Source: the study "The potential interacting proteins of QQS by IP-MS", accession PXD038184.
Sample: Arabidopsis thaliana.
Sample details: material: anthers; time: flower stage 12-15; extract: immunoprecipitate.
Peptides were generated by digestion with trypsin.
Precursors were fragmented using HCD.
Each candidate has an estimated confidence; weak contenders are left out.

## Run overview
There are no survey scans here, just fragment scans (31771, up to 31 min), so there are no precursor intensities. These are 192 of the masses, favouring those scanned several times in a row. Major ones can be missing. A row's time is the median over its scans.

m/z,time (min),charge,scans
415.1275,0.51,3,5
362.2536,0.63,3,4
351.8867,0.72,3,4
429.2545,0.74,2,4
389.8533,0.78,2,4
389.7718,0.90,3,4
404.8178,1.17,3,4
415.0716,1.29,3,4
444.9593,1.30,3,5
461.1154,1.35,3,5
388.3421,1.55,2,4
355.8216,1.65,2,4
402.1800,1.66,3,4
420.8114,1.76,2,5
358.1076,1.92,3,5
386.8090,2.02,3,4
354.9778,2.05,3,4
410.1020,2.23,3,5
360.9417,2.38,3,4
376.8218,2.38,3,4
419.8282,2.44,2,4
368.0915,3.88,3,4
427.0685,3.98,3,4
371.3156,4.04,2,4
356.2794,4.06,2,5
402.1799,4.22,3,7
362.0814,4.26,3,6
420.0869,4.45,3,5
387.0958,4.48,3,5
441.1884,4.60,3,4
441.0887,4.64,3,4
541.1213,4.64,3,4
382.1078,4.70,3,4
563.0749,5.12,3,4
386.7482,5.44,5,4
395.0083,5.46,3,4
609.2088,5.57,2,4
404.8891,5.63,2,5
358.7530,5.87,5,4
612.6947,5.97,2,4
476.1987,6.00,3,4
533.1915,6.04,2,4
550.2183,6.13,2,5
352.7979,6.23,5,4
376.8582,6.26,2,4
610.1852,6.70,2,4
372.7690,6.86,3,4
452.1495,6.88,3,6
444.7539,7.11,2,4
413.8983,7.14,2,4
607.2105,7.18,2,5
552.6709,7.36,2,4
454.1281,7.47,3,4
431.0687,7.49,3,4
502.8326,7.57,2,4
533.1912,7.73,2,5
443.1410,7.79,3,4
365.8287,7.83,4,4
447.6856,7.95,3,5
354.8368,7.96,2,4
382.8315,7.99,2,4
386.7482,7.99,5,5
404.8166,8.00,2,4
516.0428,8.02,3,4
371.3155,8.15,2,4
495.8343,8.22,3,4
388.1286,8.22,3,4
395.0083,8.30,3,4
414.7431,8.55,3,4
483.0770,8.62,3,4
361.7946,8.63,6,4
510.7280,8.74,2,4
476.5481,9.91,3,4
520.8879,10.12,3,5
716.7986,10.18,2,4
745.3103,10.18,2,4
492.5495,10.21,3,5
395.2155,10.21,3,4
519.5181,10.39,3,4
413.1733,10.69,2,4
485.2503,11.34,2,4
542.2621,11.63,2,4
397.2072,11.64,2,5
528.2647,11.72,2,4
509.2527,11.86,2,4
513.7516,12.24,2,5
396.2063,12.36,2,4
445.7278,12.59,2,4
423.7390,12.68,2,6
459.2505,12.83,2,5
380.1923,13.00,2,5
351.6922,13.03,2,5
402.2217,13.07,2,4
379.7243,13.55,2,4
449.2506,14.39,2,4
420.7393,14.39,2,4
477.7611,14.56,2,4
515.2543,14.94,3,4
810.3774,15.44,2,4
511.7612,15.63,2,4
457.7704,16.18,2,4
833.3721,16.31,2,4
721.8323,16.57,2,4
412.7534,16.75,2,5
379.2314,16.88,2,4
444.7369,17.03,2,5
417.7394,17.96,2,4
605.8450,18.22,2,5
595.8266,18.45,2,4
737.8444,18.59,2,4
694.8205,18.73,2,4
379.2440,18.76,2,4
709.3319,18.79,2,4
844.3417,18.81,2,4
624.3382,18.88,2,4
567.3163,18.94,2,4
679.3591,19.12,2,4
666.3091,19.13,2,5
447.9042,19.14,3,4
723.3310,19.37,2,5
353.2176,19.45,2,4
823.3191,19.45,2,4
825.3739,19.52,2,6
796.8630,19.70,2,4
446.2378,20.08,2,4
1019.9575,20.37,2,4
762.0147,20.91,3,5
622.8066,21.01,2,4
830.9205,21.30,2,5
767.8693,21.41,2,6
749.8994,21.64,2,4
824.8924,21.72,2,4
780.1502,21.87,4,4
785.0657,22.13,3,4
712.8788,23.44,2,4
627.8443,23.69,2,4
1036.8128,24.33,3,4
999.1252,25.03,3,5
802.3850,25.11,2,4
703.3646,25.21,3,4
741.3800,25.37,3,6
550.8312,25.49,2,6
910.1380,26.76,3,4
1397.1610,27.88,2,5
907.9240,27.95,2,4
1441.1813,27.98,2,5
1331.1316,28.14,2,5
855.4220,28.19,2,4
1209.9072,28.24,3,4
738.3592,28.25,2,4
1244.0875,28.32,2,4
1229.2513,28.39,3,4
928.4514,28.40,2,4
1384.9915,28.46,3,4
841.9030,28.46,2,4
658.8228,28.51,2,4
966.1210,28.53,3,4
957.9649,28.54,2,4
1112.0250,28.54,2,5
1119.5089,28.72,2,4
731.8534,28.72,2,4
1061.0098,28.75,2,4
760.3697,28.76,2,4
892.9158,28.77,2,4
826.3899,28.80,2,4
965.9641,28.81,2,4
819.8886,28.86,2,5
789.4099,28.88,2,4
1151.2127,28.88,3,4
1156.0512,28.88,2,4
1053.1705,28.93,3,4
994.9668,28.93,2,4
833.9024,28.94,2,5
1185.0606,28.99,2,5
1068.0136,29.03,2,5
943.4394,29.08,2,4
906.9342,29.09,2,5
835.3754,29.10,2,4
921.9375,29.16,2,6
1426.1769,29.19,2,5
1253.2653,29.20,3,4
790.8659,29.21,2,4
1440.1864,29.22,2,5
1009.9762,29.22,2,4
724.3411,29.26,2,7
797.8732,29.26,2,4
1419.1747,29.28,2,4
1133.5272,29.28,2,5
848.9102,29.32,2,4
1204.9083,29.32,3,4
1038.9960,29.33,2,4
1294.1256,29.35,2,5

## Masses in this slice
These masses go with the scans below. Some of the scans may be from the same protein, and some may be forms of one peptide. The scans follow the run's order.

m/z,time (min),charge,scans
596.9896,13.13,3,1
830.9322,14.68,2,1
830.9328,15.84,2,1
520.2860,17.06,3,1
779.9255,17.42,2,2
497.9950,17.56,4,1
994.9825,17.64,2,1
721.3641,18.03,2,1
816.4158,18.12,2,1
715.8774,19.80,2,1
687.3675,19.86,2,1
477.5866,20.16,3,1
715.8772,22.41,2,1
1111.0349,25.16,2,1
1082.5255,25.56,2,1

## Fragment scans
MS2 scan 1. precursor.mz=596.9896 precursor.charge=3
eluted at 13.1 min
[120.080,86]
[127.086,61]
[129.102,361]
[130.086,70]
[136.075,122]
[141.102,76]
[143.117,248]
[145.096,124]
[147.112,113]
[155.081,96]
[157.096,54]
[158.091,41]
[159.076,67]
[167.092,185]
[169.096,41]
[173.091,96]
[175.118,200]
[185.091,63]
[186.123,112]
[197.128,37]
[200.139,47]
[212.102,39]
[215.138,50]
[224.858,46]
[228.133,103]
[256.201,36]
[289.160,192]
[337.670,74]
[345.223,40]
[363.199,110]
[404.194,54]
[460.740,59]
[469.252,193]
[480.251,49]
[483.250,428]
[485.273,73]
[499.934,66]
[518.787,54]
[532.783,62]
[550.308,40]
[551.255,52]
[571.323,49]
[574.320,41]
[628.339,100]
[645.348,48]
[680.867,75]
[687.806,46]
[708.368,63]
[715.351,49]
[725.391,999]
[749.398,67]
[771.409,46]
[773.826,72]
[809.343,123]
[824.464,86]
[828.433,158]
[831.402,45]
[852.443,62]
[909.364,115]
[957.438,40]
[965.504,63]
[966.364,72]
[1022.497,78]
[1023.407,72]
Assignment: KYHASAIH(cam)VPGPEVAR, probability 25%; alternatively KYH(cam)ASAIHVPGPEVAR, probability 20%
Fragment matches, taking the likeliest candidate:
| m/z | ion |
|---|---|
| 136.075 | immonium Y |
| 158.091 | y1-NH3+ |
| 175.118 | y1+ |
| 345.223 | y3+ |
| 363.199 | y7++ |
| 483.250 | b8++ |
| 499.934 | y14+++ |
| 532.783 | b9++ |
| 571.323 | y5+ |
| 628.339 | y6+ |
| 645.348 | y12++ |
| 680.867 | y13++ |
| 708.368 | y7-NH3+ |
| 725.391 | y7+ |
| 749.398 | y14++ |
| 771.409 | b7+ |
| 824.464 | y8+ |

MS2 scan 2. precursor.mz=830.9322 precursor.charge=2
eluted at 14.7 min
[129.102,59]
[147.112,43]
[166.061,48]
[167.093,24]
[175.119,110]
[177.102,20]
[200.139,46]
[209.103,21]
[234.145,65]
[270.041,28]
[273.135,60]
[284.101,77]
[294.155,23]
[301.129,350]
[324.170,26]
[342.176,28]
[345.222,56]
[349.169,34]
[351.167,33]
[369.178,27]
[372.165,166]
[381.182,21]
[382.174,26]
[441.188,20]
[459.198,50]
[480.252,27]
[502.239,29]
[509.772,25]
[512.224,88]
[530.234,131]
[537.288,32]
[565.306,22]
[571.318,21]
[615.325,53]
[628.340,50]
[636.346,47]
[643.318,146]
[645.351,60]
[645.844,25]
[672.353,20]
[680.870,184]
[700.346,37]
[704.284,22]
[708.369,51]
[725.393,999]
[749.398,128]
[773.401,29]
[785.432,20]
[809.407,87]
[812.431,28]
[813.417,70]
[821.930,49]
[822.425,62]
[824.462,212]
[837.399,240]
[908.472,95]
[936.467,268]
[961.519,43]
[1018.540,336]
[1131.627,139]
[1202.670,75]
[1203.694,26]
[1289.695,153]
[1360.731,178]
Assignment: YHASAIH(cam)VPGPEVAR, probability 90%
Fragment matches:
| m/z | ion |
|---|---|
| 175.119 | y1+ |
| 209.103 | int HA |
| 273.135 | a2+ |
| 294.155 | int H(cam)V |
| 301.129 | b2+ |
| 345.222 | y3+ |
| 372.165 | b3+ |
| 441.188 | b4-H2O+ |
| 459.198 | b4+ |
| 502.239 | a5+ |
| 509.772 | y9++ |
| 512.224 | b5-H2O+ |
| 530.234 | b5+ |
| 571.318 | y5+ |
| 615.325 | a6+ |
| 628.340 | y6+ |
| 636.346 | y12-H2O++ |
| 643.318 | b6+ |
| 645.351 | y12++ |
| 672.353 | y13-NH3++ |
| 680.870 | y13++ |
| 725.393 | y7+ |
| 749.398 | y14++ |
| 809.407 | a7+ |
| 821.930 | prec-H2O++ |
| 822.425 | prec-H2O++ 13C |
| 824.462 | y8+ |
| 837.399 | b7+ |
| 908.472 | a8+ |
| 936.467 | b8+ |
| 1018.540 | y9+ |
| 1131.627 | y10+ |
| 1202.670 | y11+ |
| 1289.695 | y12+ |
| 1360.731 | y13+ |

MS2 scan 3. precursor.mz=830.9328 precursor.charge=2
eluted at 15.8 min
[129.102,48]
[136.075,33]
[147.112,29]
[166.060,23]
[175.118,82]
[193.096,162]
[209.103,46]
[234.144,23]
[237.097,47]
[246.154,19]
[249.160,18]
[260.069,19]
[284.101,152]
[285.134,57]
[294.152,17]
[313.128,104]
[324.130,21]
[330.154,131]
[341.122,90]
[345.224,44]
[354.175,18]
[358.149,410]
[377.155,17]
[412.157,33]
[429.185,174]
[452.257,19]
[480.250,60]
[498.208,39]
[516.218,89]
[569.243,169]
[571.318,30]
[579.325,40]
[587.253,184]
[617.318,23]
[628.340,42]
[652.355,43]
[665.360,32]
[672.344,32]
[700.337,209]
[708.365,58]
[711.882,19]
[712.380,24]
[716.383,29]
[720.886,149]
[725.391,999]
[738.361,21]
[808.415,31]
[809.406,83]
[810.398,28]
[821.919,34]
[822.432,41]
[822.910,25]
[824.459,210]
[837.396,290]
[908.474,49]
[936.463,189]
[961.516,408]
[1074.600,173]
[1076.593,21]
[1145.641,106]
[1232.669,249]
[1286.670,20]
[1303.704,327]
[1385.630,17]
Same precursor as scan 2. A modification may sit on another residue here, which would move the fragments between the two sites. The peaks in common include scan 2's b7+, b8+, y1+, y3+, y5+, y6+, y7+ and y8+.
Assignment: (cam)-YHASAIHVPGPEVAR, probability 85%
Fragment matches:
| m/z | ion |
|---|---|
| 136.075 | immonium Y |
| 175.118 | y1+ |
| 193.096 | a1+ |
| 209.103 | int HA |
| 246.154 | y2+ |
| 330.154 | a2+ |
| 345.224 | y3+ |
| 358.149 | b2+ |
| 429.185 | b3+ |
| 498.208 | b4-H2O+ |
| 516.218 | b4+ |
| 569.243 | b5-H2O+ |
| 571.318 | y5+ |
| 587.253 | b5+ |
| 628.340 | y6+ |
| 652.355 | y13++ |
| 672.344 | a6+ |
| 700.337 | b6+ |
| 711.882 | y14-H2O++ |
| 712.380 | y14-H2O++ 13C |
| 720.886 | y14++ |
| 725.391 | y7+ |
| 809.406 | a7+ |
| 821.919 | prec-H2O++ |
| 824.459 | y8+ |
| 837.396 | b7+ |
| 908.474 | a8+ |
| 936.463 | b8+ |
| 961.516 | y9+ |
| 1074.600 | y10+ |
| 1145.641 | y11+ |
| 1232.669 | y12+ |
| 1286.670 | y13-NH3+ |
| 1303.704 | y13+ |

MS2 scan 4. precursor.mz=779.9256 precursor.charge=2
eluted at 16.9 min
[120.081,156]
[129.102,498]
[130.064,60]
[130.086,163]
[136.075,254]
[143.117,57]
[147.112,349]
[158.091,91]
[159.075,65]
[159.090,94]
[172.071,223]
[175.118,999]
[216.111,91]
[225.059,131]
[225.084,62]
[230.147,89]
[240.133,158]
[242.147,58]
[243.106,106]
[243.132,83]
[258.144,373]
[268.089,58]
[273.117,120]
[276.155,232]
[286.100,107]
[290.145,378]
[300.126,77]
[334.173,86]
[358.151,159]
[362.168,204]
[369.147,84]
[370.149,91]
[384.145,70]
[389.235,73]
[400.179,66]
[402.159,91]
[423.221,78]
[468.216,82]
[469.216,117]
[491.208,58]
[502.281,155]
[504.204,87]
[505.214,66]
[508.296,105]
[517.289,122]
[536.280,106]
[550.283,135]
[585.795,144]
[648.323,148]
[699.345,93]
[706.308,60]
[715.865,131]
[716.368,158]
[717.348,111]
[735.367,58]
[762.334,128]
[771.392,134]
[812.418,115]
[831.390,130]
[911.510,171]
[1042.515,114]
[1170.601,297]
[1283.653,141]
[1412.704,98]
Assignment: KNH(cam)VYLVMGAIEK, probability 70%
Fragment matches:
| m/z | ion |
|---|---|
| 129.102 | y1-H2O+ |
| 130.086 | y1-NH3+ |
| 136.075 | immonium Y |
| 147.112 | y1+ |
| 242.147 | int GAI |
| 258.144 | y2-H2O+ |
| 276.155 | y2+ |
| 389.235 | y3+ |
| 508.296 | a4+ |
| 517.289 | y5+ |
| 536.280 | b4+ |
| 550.283 | b9++ |
| 585.795 | b10++ |
| 648.323 | y6+ |
| 699.345 | b5+ |
| 715.865 | y12++ |
| 716.368 | y12++ 13C |
| 771.392 | prec-NH3++ |
| 812.418 | b6+ |
| 911.510 | b7+ |
| 1170.601 | b10+ |
| 1412.704 | b12+ |

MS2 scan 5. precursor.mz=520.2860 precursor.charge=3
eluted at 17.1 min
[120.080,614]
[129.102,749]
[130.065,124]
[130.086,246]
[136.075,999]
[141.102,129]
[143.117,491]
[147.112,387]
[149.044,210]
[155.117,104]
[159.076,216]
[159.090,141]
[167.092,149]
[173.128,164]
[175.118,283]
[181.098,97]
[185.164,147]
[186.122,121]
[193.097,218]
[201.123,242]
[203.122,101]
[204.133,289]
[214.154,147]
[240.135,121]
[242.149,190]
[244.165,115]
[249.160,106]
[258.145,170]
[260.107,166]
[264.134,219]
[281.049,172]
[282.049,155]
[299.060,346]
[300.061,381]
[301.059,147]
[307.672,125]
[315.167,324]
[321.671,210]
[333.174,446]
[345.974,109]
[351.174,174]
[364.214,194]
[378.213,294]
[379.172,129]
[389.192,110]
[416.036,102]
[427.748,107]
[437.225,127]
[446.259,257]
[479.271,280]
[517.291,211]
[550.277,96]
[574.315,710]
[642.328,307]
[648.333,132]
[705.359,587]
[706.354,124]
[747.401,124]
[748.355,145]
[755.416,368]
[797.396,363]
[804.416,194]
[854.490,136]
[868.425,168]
Assignment: KNHVYLVMGAIE(cam)K, probability 75%
Fragment matches:
| m/z | ion |
|---|---|
| 129.102 | y1-H2O+ |
| 130.086 | y1-NH3+ |
| 136.075 | immonium Y |
| 147.112 | y1+ |
| 167.092 | y2++ |
| 240.135 | b4++ |
| 242.149 | int GAI |
| 260.107 | int MGA |
| 315.167 | y2-H2O+ |
| 321.671 | b5++ |
| 333.174 | y2+ |
| 351.174 | int NHV |
| 378.213 | b6++ |
| 427.748 | b7++ |
| 446.259 | y3+ |
| 479.271 | b4+ |
| 517.291 | y4+ |
| 574.315 | y5+ |
| 642.328 | b5+ |
| 705.359 | y6+ |
| 755.416 | b6+ |
| 804.416 | y7+ |
| 854.490 | b7+ |

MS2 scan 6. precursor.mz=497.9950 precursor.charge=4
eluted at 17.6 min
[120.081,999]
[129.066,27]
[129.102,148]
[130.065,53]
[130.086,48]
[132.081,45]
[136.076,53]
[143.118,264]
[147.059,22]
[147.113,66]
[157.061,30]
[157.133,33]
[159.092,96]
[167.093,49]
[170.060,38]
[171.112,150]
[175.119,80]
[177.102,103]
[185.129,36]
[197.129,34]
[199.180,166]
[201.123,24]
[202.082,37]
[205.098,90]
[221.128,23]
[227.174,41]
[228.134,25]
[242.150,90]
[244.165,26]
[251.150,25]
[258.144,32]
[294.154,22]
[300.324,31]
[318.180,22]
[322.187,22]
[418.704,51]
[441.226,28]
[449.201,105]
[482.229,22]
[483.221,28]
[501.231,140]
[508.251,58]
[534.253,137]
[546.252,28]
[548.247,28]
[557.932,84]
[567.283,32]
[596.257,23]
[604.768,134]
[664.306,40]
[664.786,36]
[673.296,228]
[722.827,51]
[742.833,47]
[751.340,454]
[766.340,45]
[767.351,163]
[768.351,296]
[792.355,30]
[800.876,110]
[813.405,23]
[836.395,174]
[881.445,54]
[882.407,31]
Assignment: FGLAVGVHNEEGRDE(cam)FR, probability 70%; alternatively FGLAVGVHNEEGRD(cam)EFR, probability 10%; alternatively FGLAVGVHNEE(cam)GRDEFR, probability 5%
Fragment matches, taking the likeliest candidate:
| m/z | ion |
|---|---|
| 120.081 | immonium F |
| 143.118 | int GL-CO |
| 157.133 | int LA-CO |
| 171.112 | int GL |
| 175.119 | y1+ |
| 177.102 | a2+ |
| 185.129 | int LA |
| 205.098 | b2+ |
| 228.134 | int AVG |
| 242.150 | int GLA |
| 294.154 | int GVH |
| 318.180 | b3+ |
| 322.187 | y2+ |
| 418.704 | y6++ |
| 449.201 | y10+++ |
| 482.229 | y11+++ |
| 483.221 | y7++ |
| 501.231 | y12+++ |
| 508.251 | y3+ |
| 534.253 | y13+++ |
| 557.932 | y14+++ |
| 596.257 | y9-NH3++ |
| 604.768 | y9++ |
| 664.786 | y10-NH3++ |
| 673.296 | y10++ |
| 722.827 | y11++ |
| 742.833 | y12-NH3++ |
| 751.340 | y12++ |
| 792.355 | y13-NH3++ |
| 800.876 | y13++ |
| 836.395 | y6+ |

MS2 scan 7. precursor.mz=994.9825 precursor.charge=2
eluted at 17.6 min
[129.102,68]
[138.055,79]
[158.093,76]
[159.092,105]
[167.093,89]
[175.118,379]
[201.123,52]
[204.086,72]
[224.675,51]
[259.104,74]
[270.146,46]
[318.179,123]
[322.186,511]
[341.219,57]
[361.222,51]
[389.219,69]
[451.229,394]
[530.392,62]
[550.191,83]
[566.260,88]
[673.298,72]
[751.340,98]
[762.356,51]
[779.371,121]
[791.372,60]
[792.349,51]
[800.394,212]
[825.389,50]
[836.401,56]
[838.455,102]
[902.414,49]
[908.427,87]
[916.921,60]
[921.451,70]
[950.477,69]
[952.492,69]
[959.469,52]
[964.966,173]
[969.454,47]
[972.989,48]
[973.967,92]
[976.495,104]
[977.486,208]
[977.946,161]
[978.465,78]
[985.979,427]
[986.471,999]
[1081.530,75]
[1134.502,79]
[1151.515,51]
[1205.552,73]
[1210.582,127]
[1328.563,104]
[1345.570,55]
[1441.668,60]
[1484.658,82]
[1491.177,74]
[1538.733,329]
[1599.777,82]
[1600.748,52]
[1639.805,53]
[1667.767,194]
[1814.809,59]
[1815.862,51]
Assignment: FGLAVGVH(cam)NEEGRDEFR, probability 90%
Fragment matches:
| m/z | ion |
|---|---|
| 158.093 | y1-NH3+ |
| 175.118 | y1+ |
| 318.179 | b3+ |
| 322.186 | y2+ |
| 341.219 | int GLAV |
| 361.222 | a4+ |
| 389.219 | b4+ |
| 451.229 | y3+ |
| 566.260 | y4+ |
| 673.298 | y10++ |
| 751.340 | y12++ |
| 762.356 | y6-NH3+ |
| 779.371 | y6+ |
| 792.349 | y13-NH3++ |
| 825.389 | b15-H2O++ |
| 836.401 | y14++ |
| 838.455 | b8+ |
| 908.427 | y7+ |
| 921.451 | y16++ |
| 952.492 | b9+ |
| 985.979 | prec-H2O++ |
| 986.471 | prec-NH3++ |
| 1081.530 | b10+ |
| 1134.502 | y9-NH3+ |
| 1151.515 | y9+ |
| 1210.582 | b11+ |
| 1328.563 | y10-NH3+ |
| 1345.570 | y10+ |
| 1484.658 | y12-NH3+ |
| 1538.733 | b14+ |
| 1600.748 | y13+ |
| 1667.767 | b15+ |

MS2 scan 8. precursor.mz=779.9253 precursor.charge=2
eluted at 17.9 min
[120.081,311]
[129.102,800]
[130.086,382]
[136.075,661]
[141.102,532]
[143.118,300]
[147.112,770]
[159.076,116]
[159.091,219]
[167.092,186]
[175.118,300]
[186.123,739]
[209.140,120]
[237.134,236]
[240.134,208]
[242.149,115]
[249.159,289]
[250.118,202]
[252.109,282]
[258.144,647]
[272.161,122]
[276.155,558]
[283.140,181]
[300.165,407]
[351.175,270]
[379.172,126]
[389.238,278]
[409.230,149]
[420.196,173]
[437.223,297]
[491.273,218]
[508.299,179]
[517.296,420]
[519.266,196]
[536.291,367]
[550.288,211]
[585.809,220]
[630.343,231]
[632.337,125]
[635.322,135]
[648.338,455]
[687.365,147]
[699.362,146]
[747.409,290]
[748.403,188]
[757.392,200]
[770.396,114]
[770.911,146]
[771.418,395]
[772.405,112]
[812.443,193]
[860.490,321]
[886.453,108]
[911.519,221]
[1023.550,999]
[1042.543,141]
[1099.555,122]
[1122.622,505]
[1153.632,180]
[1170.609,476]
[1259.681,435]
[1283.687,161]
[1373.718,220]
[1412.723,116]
Assignment: (cam)-KNHVYLVMGAIEK, probability 85%
Fragment matches:
| m/z | ion |
|---|---|
| 129.102 | y1-H2O+ |
| 130.086 | y1-NH3+ |
| 136.075 | immonium Y |
| 147.112 | y1+ |
| 186.123 | b1+ |
| 209.140 | int HV-CO |
| 237.134 | int HV |
| 242.149 | int GAI |
| 252.109 | int NH |
| 258.144 | y2-H2O+ |
| 276.155 | y2+ |
| 283.140 | b2-NH3+ |
| 300.165 | b2+ |
| 351.175 | int NHV |
| 389.238 | y3+ |
| 409.230 | a3+ |
| 420.196 | b3-NH3+ |
| 437.223 | b3+ |
| 508.299 | a4+ |
| 517.296 | y5+ |
| 519.266 | b4-NH3+ |
| 536.291 | b4+ |
| 550.288 | b9++ |
| 585.809 | b10++ |
| 630.343 | y11++ |
| 648.338 | y6+ |
| 687.365 | y12++ |
| 699.362 | b5+ |
| 747.409 | y7+ |
| 770.911 | prec-H2O++ |
| 771.418 | prec-NH3++ |
| 812.443 | b6+ |
| 860.490 | y8+ |
| 911.519 | b7+ |
| 1023.550 | y9+ |
| 1042.543 | b8+ |
| 1122.622 | y10+ |
| 1170.609 | b10+ |
| 1259.681 | y11+ |
| 1283.687 | b11+ |
| 1373.718 | y12+ |
| 1412.723 | b12+ |

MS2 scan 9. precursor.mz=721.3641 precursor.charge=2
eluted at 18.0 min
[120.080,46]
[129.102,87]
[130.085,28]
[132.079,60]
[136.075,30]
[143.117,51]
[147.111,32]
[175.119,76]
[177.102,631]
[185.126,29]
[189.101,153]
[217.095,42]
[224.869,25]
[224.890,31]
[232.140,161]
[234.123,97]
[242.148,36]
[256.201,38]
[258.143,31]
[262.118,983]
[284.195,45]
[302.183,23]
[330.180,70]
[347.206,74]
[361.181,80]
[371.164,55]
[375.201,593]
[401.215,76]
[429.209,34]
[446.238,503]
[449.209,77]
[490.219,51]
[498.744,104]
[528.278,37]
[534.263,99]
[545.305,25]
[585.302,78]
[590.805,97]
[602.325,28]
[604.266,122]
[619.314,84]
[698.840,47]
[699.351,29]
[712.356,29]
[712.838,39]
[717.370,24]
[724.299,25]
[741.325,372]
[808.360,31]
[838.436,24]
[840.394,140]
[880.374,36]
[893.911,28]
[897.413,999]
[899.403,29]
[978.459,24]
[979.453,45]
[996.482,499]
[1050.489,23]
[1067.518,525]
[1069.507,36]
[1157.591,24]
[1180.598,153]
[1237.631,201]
Relative to scan 7, the neutral mass is about 547.24 Da lighter. The peaks in common include that scan's y1+. Moved by the same mass: that scan's y6+ to 232.140 (y2+ here), y7+ to 361.181 (y3+ here), y9+ to 604.266 (y5+ here).
Assignment: (cam)-FGLAVGVHNEEGR, probability 85%
Fragment matches:
| m/z | ion |
|---|---|
| 120.080 | immonium F |
| 175.119 | y1+ |
| 177.102 | a1+ |
| 185.126 | int LA |
| 232.140 | y2+ |
| 234.123 | a2+ |
| 242.148 | int GLA |
| 262.118 | b2+ |
| 284.195 | int LAV |
| 347.206 | a3+ |
| 361.181 | y3+ |
| 371.164 | y6++ |
| 375.201 | b3+ |
| 446.238 | b4+ |
| 449.209 | y8++ |
| 490.219 | y4+ |
| 498.744 | y9++ |
| 534.263 | y10++ |
| 545.305 | b5+ |
| 590.805 | y11++ |
| 602.325 | b6+ |
| 604.266 | y5+ |
| 619.314 | y12++ |
| 712.356 | prec-H2O++ |
| 724.299 | y6-NH3+ |
| 741.325 | y6+ |
| 840.394 | y7+ |
| 897.413 | y8+ |
| 979.453 | y9-NH3+ |
| 996.482 | y9+ |
| 1050.489 | y10-NH3+ |
| 1067.518 | y10+ |
| 1180.598 | y11+ |
| 1237.631 | y12+ |

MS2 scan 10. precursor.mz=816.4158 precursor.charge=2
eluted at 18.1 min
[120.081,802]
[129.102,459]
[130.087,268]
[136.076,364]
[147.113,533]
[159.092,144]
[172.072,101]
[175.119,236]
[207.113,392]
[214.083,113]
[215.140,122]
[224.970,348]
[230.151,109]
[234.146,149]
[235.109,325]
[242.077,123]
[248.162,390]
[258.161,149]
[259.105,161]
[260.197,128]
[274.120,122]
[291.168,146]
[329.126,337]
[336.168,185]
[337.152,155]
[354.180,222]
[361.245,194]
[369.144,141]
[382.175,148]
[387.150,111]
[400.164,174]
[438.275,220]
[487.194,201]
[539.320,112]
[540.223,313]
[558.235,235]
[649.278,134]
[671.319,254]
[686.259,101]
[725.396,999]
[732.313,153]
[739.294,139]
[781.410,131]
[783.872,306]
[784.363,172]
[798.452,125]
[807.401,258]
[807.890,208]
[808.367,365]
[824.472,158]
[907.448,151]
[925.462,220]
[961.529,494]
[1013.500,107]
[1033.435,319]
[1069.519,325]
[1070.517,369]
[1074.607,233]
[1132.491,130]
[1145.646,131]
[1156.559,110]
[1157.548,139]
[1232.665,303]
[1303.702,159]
Compared with scan 2, this peptide measures about 29.03 Da lighter. Recurring here: scan 2's y1+, y7+ and y8+. Moved by the same mass: that scan's b7+ to 808.367, b8+ to 907.448.
Assignment: (fo)-YHASAIHVPGPEVAR, probability 90%
Fragment matches:
| m/z | ion |
|---|---|
| 136.076 | immonium Y |
| 175.119 | y1+ |
| 329.126 | b2+ |
| 400.164 | b3+ |
| 487.194 | b4+ |
| 540.223 | b5-H2O+ |
| 558.235 | b5+ |
| 671.319 | b6+ |
| 725.396 | y7+ |
| 807.401 | prec-H2O++ |
| 808.367 | b7+ |
| 824.472 | y8+ |
| 907.448 | b8+ |
| 961.529 | y9+ |
| 1074.607 | y10+ |
| 1145.646 | y11+ |
| 1232.665 | y12+ |
| 1303.702 | y13+ |

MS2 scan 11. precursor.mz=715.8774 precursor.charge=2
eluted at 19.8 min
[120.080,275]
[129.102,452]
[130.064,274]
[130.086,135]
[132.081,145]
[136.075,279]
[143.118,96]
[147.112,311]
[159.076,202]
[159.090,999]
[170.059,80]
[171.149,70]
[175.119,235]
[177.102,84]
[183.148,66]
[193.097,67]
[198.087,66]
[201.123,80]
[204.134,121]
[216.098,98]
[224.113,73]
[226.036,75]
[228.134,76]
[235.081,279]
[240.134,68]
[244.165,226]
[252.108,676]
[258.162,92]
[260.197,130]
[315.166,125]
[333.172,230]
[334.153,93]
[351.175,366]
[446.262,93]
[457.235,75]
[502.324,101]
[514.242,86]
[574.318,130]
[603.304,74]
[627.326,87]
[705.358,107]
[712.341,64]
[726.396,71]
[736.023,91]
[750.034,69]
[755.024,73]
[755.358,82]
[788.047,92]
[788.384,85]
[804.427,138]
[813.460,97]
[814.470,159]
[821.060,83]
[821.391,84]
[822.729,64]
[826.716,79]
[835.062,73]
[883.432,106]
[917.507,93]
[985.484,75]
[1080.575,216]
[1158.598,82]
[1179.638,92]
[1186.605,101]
Assignment: NHVYLVMGAIE(cam)K, probability 75%
Fragment matches:
| m/z | ion |
|---|---|
| 129.102 | y1-H2O+ |
| 130.086 | y1-NH3+ |
| 136.075 | immonium Y |
| 147.112 | y1+ |
| 224.113 | a2+ |
| 235.081 | b2-NH3+ |
| 252.108 | b2+ |
| 315.166 | y2-H2O+ |
| 333.172 | y2+ |
| 334.153 | b3-NH3+ |
| 351.175 | b3+ |
| 446.262 | y3+ |
| 514.242 | b4+ |
| 574.318 | y5+ |
| 627.326 | b5+ |
| 705.358 | y6+ |
| 726.396 | b6+ |
| 804.427 | y7+ |
| 917.507 | y8+ |
| 985.484 | b9+ |
| 1080.575 | y9+ |
| 1179.638 | y10+ |

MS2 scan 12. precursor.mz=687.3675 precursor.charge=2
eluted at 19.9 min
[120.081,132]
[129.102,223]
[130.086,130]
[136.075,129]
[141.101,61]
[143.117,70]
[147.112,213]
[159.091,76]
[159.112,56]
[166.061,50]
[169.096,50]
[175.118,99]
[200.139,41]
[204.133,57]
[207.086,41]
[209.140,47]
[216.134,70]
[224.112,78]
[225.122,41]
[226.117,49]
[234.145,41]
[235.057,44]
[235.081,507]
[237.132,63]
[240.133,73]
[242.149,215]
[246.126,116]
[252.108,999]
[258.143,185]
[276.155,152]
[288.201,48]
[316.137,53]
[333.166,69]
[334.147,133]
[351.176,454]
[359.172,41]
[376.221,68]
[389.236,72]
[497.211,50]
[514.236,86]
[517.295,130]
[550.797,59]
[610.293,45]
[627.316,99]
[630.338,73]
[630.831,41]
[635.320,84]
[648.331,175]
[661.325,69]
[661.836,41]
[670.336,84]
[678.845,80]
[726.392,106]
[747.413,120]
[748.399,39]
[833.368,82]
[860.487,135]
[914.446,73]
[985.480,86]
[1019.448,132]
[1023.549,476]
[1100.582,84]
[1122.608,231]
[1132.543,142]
Relative to scan 8, the neutral mass is about 185.12 Da lighter. Shared peaks include that scan's y3+, y5+, y6+, y7+, y8+, y9+, y10+ and y11++. Moved by the same mass: scan 8's b3+ to 252.108 (b2+ here), b4+ to 351.176 (b3+ here), b5+ to 514.236 (b4+ here), b6+ to 627.316 (b5+ here), b7+ to 726.392 (b6+ here).
Assignment: NHVYLVMGAIEK, probability 99%
Fragment matches:
| m/z | ion |
|---|---|
| 129.102 | y1-H2O+ |
| 130.086 | y1-NH3+ |
| 136.075 | immonium Y |
| 147.112 | y1+ |
| 209.140 | int HV-CO |
| 224.112 | a2+ |
| 235.081 | b2-NH3+ |
| 237.132 | int HV |
| 242.149 | int GAI |
| 252.108 | b2+ |
| 258.143 | y2-H2O+ |
| 276.155 | y2+ |
| 333.166 | b3-H2O+ |
| 334.147 | b3-NH3+ |
| 351.176 | b3+ |
| 359.172 | int VMGA |
| 376.221 | int VYL |
| 389.236 | y3+ |
| 497.211 | b4-NH3+ |
| 514.236 | b4+ |
| 517.295 | y5+ |
| 610.293 | b5-NH3+ |
| 627.316 | b5+ |
| 630.338 | y11++ |
| 648.331 | y6+ |
| 678.845 | prec-NH3++ |
| 726.392 | b6+ |
| 747.413 | y7+ |
| 860.487 | y8+ |
| 914.446 | b8+ |
| 985.480 | b9+ |
| 1023.549 | y9+ |
| 1122.608 | y10+ |

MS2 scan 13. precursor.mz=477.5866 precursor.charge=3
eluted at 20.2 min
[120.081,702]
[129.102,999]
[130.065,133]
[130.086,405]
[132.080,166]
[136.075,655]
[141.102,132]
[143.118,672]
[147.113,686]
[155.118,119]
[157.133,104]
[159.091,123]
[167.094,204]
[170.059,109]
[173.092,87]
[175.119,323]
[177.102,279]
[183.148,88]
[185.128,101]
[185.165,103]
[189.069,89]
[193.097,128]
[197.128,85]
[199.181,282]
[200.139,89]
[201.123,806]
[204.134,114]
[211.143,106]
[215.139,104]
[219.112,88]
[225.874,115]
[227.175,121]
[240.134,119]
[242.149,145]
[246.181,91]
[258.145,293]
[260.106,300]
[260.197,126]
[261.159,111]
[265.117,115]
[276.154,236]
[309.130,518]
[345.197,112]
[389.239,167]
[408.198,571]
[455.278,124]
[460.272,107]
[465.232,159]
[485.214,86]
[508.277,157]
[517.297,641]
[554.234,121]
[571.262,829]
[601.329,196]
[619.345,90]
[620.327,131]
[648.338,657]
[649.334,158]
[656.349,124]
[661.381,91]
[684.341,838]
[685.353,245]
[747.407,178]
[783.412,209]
Assignment: (cam)-NHVYLVMGAIEK, probability 50%; alternatively NH(cam)VYLVMGAIEK, probability 25%
Fragment matches, taking the likeliest candidate:
| m/z | ion |
|---|---|
| 129.102 | y1-H2O+ |
| 130.086 | y1-NH3+ |
| 136.075 | immonium Y |
| 147.113 | y1+ |
| 157.133 | int AI-CO |
| 185.128 | int AI |
| 189.069 | int MG |
| 242.149 | int GAI |
| 258.145 | y2-H2O+ |
| 260.106 | int MGA |
| 276.154 | y2+ |
| 309.130 | b2+ |
| 389.239 | y3+ |
| 408.198 | b3+ |
| 460.272 | y4+ |
| 517.297 | y5+ |
| 554.234 | b4-NH3+ |
| 571.262 | b4+ |
| 648.338 | y6+ |
| 656.349 | a5+ |
| 684.341 | b5+ |
| 747.407 | y7+ |
| 783.412 | b6+ |

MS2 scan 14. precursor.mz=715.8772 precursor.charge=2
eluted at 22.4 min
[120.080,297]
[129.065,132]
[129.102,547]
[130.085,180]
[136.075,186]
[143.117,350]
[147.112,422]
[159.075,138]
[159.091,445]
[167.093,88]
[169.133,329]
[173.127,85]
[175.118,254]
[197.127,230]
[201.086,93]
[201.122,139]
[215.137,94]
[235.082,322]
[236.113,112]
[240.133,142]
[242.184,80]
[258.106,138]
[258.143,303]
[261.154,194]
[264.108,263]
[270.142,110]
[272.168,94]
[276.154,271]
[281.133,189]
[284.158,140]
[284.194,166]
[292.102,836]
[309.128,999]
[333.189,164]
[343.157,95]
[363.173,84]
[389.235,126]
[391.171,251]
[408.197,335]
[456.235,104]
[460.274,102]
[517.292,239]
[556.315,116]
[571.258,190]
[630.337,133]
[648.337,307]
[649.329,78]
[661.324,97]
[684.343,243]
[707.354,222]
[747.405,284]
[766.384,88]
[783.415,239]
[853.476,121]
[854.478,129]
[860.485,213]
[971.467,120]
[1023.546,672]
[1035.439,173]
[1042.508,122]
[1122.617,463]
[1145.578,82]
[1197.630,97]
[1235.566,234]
Relative to scan 12, the neutral mass is about 57.02 Da heavier. Shared peaks include scan 12's y3+, y5+, y6+, y7+, y8+, y9+, y10+ and y11++. Moved by the same mass: that scan's b2+ to 309.128, b3+ to 408.197, b4+ to 571.258, b5+ to 684.343, b6+ to 783.415.
Assignment: (cam)-NHVYLVMGAIEK, probability 55%; alternatively NH(cam)VYLVMGAIEK, probability 15%
Fragment matches, taking the likeliest candidate:
| m/z | ion |
|---|---|
| 129.065 | int GA |
| 129.102 | y1-H2O+ |
| 130.085 | y1-NH3+ |
| 136.075 | immonium Y |
| 147.112 | y1+ |
| 258.143 | y2-H2O+ |
| 276.154 | y2+ |
| 281.133 | a2+ |
| 292.102 | b2-NH3+ |
| 309.128 | b2+ |
| 389.235 | y3+ |
| 391.171 | b3-NH3+ |
| 408.197 | b3+ |
| 460.274 | y4+ |
| 517.292 | y5+ |
| 571.258 | b4+ |
| 630.337 | y11++ |
| 648.337 | y6+ |
| 684.343 | b5+ |
| 707.354 | prec-NH3++ |
| 747.405 | y7+ |
| 766.384 | b6-NH3+ |
| 783.415 | b6+ |
| 860.485 | y8+ |
| 971.467 | b8+ |
| 1023.546 | y9+ |
| 1042.508 | b9+ |
| 1122.617 | y10+ |

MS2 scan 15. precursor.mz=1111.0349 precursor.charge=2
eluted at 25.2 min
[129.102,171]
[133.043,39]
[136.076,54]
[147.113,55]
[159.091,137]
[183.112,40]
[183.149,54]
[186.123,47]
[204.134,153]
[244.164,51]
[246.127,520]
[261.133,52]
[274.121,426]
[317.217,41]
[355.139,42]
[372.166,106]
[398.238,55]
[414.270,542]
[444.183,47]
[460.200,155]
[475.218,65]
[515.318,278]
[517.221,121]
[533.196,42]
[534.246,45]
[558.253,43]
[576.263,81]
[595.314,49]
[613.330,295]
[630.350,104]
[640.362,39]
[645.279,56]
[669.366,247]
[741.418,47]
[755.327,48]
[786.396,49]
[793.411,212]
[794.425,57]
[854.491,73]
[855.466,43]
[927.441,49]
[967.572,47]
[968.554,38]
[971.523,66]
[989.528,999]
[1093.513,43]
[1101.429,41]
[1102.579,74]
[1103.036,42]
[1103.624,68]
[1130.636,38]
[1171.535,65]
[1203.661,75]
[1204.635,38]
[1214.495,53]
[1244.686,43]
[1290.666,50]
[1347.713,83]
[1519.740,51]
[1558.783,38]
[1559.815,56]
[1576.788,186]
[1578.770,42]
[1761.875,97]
Assignment: C(cam)IWGQGD(cam)GSTIPVYDTPIGK, probability 75%
Fragment matches:
| m/z | ion |
|---|---|
| 129.102 | y1-H2O+ |
| 133.043 | a1+ |
| 136.076 | immonium Y |
| 147.113 | y1+ |
| 159.091 | immonium W |
| 186.123 | y2-H2O+ |
| 204.134 | y2+ |
| 246.127 | a2+ |
| 274.121 | b2+ |
| 317.217 | y3+ |
| 372.166 | int WGQ |
| 414.270 | y4+ |
| 460.200 | b3+ |
| 475.218 | int PVYD |
| 515.318 | y5+ |
| 517.221 | b4+ |
| 576.263 | int PVYDT |
| 630.350 | y6+ |
| 645.279 | b5+ |
| 793.411 | y7+ |
| 971.523 | y9-H2O+ |
| 989.528 | y9+ |
| 1203.661 | y11+ |
| 1347.713 | y13+ |
| 1558.783 | y15-H2O+ |
| 1576.788 | y15+ |
| 1761.875 | y17+ |

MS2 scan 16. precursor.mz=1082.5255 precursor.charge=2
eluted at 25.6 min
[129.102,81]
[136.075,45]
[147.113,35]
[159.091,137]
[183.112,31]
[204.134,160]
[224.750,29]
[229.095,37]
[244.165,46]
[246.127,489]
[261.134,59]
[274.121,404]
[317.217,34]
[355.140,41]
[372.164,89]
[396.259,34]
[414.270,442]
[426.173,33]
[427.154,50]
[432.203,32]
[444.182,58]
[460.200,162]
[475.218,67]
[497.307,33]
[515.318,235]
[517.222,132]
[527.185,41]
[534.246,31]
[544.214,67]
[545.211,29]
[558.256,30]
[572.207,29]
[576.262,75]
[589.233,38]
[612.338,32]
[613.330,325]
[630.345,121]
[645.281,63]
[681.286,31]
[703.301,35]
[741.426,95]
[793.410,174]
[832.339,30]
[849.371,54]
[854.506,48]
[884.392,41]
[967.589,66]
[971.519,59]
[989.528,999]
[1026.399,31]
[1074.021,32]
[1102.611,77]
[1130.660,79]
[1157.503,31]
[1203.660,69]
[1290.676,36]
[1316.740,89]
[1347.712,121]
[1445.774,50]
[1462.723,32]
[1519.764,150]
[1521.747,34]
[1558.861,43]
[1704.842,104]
Assignment: C(cam)IWGQGDGSTIPVYDTPIGK, probability 99%
Fragment matches:
| m/z | ion |
|---|---|
| 129.102 | y1-H2O+ |
| 136.075 | immonium Y |
| 147.113 | y1+ |
| 159.091 | immonium W |
| 204.134 | y2+ |
| 246.127 | a2+ |
| 274.121 | b2+ |
| 317.217 | y3+ |
| 372.164 | int WGQ |
| 396.259 | y4-H2O+ |
| 414.270 | y4+ |
| 432.203 | a3+ |
| 460.200 | b3+ |
| 475.218 | int PVYD |
| 497.307 | y5-H2O+ |
| 515.318 | y5+ |
| 517.222 | b4+ |
| 576.262 | int PVYDT |
| 612.338 | y6-H2O+ |
| 630.345 | y6+ |
| 645.281 | b5+ |
| 793.410 | y7+ |
| 971.519 | y9-H2O+ |
| 989.528 | y9+ |
| 1102.611 | y10+ |
| 1157.503 | b11-H2O+ |
| 1203.660 | y11+ |
| 1347.712 | y13+ |
| 1519.764 | y15+ |
| 1704.842 | y17+ |

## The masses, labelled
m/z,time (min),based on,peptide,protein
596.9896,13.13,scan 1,KYHASAIH(cam)VPGPEVAR (only a guess),"NIT1, if the peptide is right"
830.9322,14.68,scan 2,YHASAIH(cam)VPGPEVAR,NIT1
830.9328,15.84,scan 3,(cam)-YHASAIHVPGPEVAR,NIT1
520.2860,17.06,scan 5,KNHVYLVMGAIE(cam)K (uncertain),"NIT1, if the peptide is right"
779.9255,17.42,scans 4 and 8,(cam)-KNHVYLVMGAIEK,NIT1
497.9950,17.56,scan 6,FGLAVGVHNEEGRDE(cam)FR (site uncertain),NIT1 (or a close relative)
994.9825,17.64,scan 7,FGLAVGVH(cam)NEEGRDEFR,NIT1 (or a close relative)
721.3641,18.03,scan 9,(cam)-FGLAVGVHNEEGR,NIT1 (or a close relative)
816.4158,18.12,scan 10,(fo)-YHASAIHVPGPEVAR,NIT1
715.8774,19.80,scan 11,NHVYLVMGAIE(cam)K (uncertain),"NIT1, if the peptide is right"
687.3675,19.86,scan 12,NHVYLVMGAIEK,NIT1
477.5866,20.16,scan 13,(cam)-NHVYLVMGAIEK (only a guess),"NIT1, if the peptide is right"
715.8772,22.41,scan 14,(cam)-NHVYLVMGAIEK (uncertain),"NIT1, if the peptide is right"
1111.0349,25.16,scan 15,C(cam)IWGQGD(cam)GSTIPVYDTPIGK (uncertain),"NIT1 (or a close relative), if the peptide is right"
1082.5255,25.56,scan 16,C(cam)IWGQGDGSTIPVYDTPIGK,NIT1 (or a close relative)

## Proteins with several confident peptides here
- Scans 2, 3, 6, 7, 8, 9, 10, 12 and 16: 6 peptides of Nitrilase 1 (NIT1, P32961). These scans cover residues 77-93, 95-109, 116-128 and 161-180 of its 346 residues. 3 of the peptides could also come from a close relative. Scans 1, 4, 5, 11, 13, 14 and 15 may belong here too.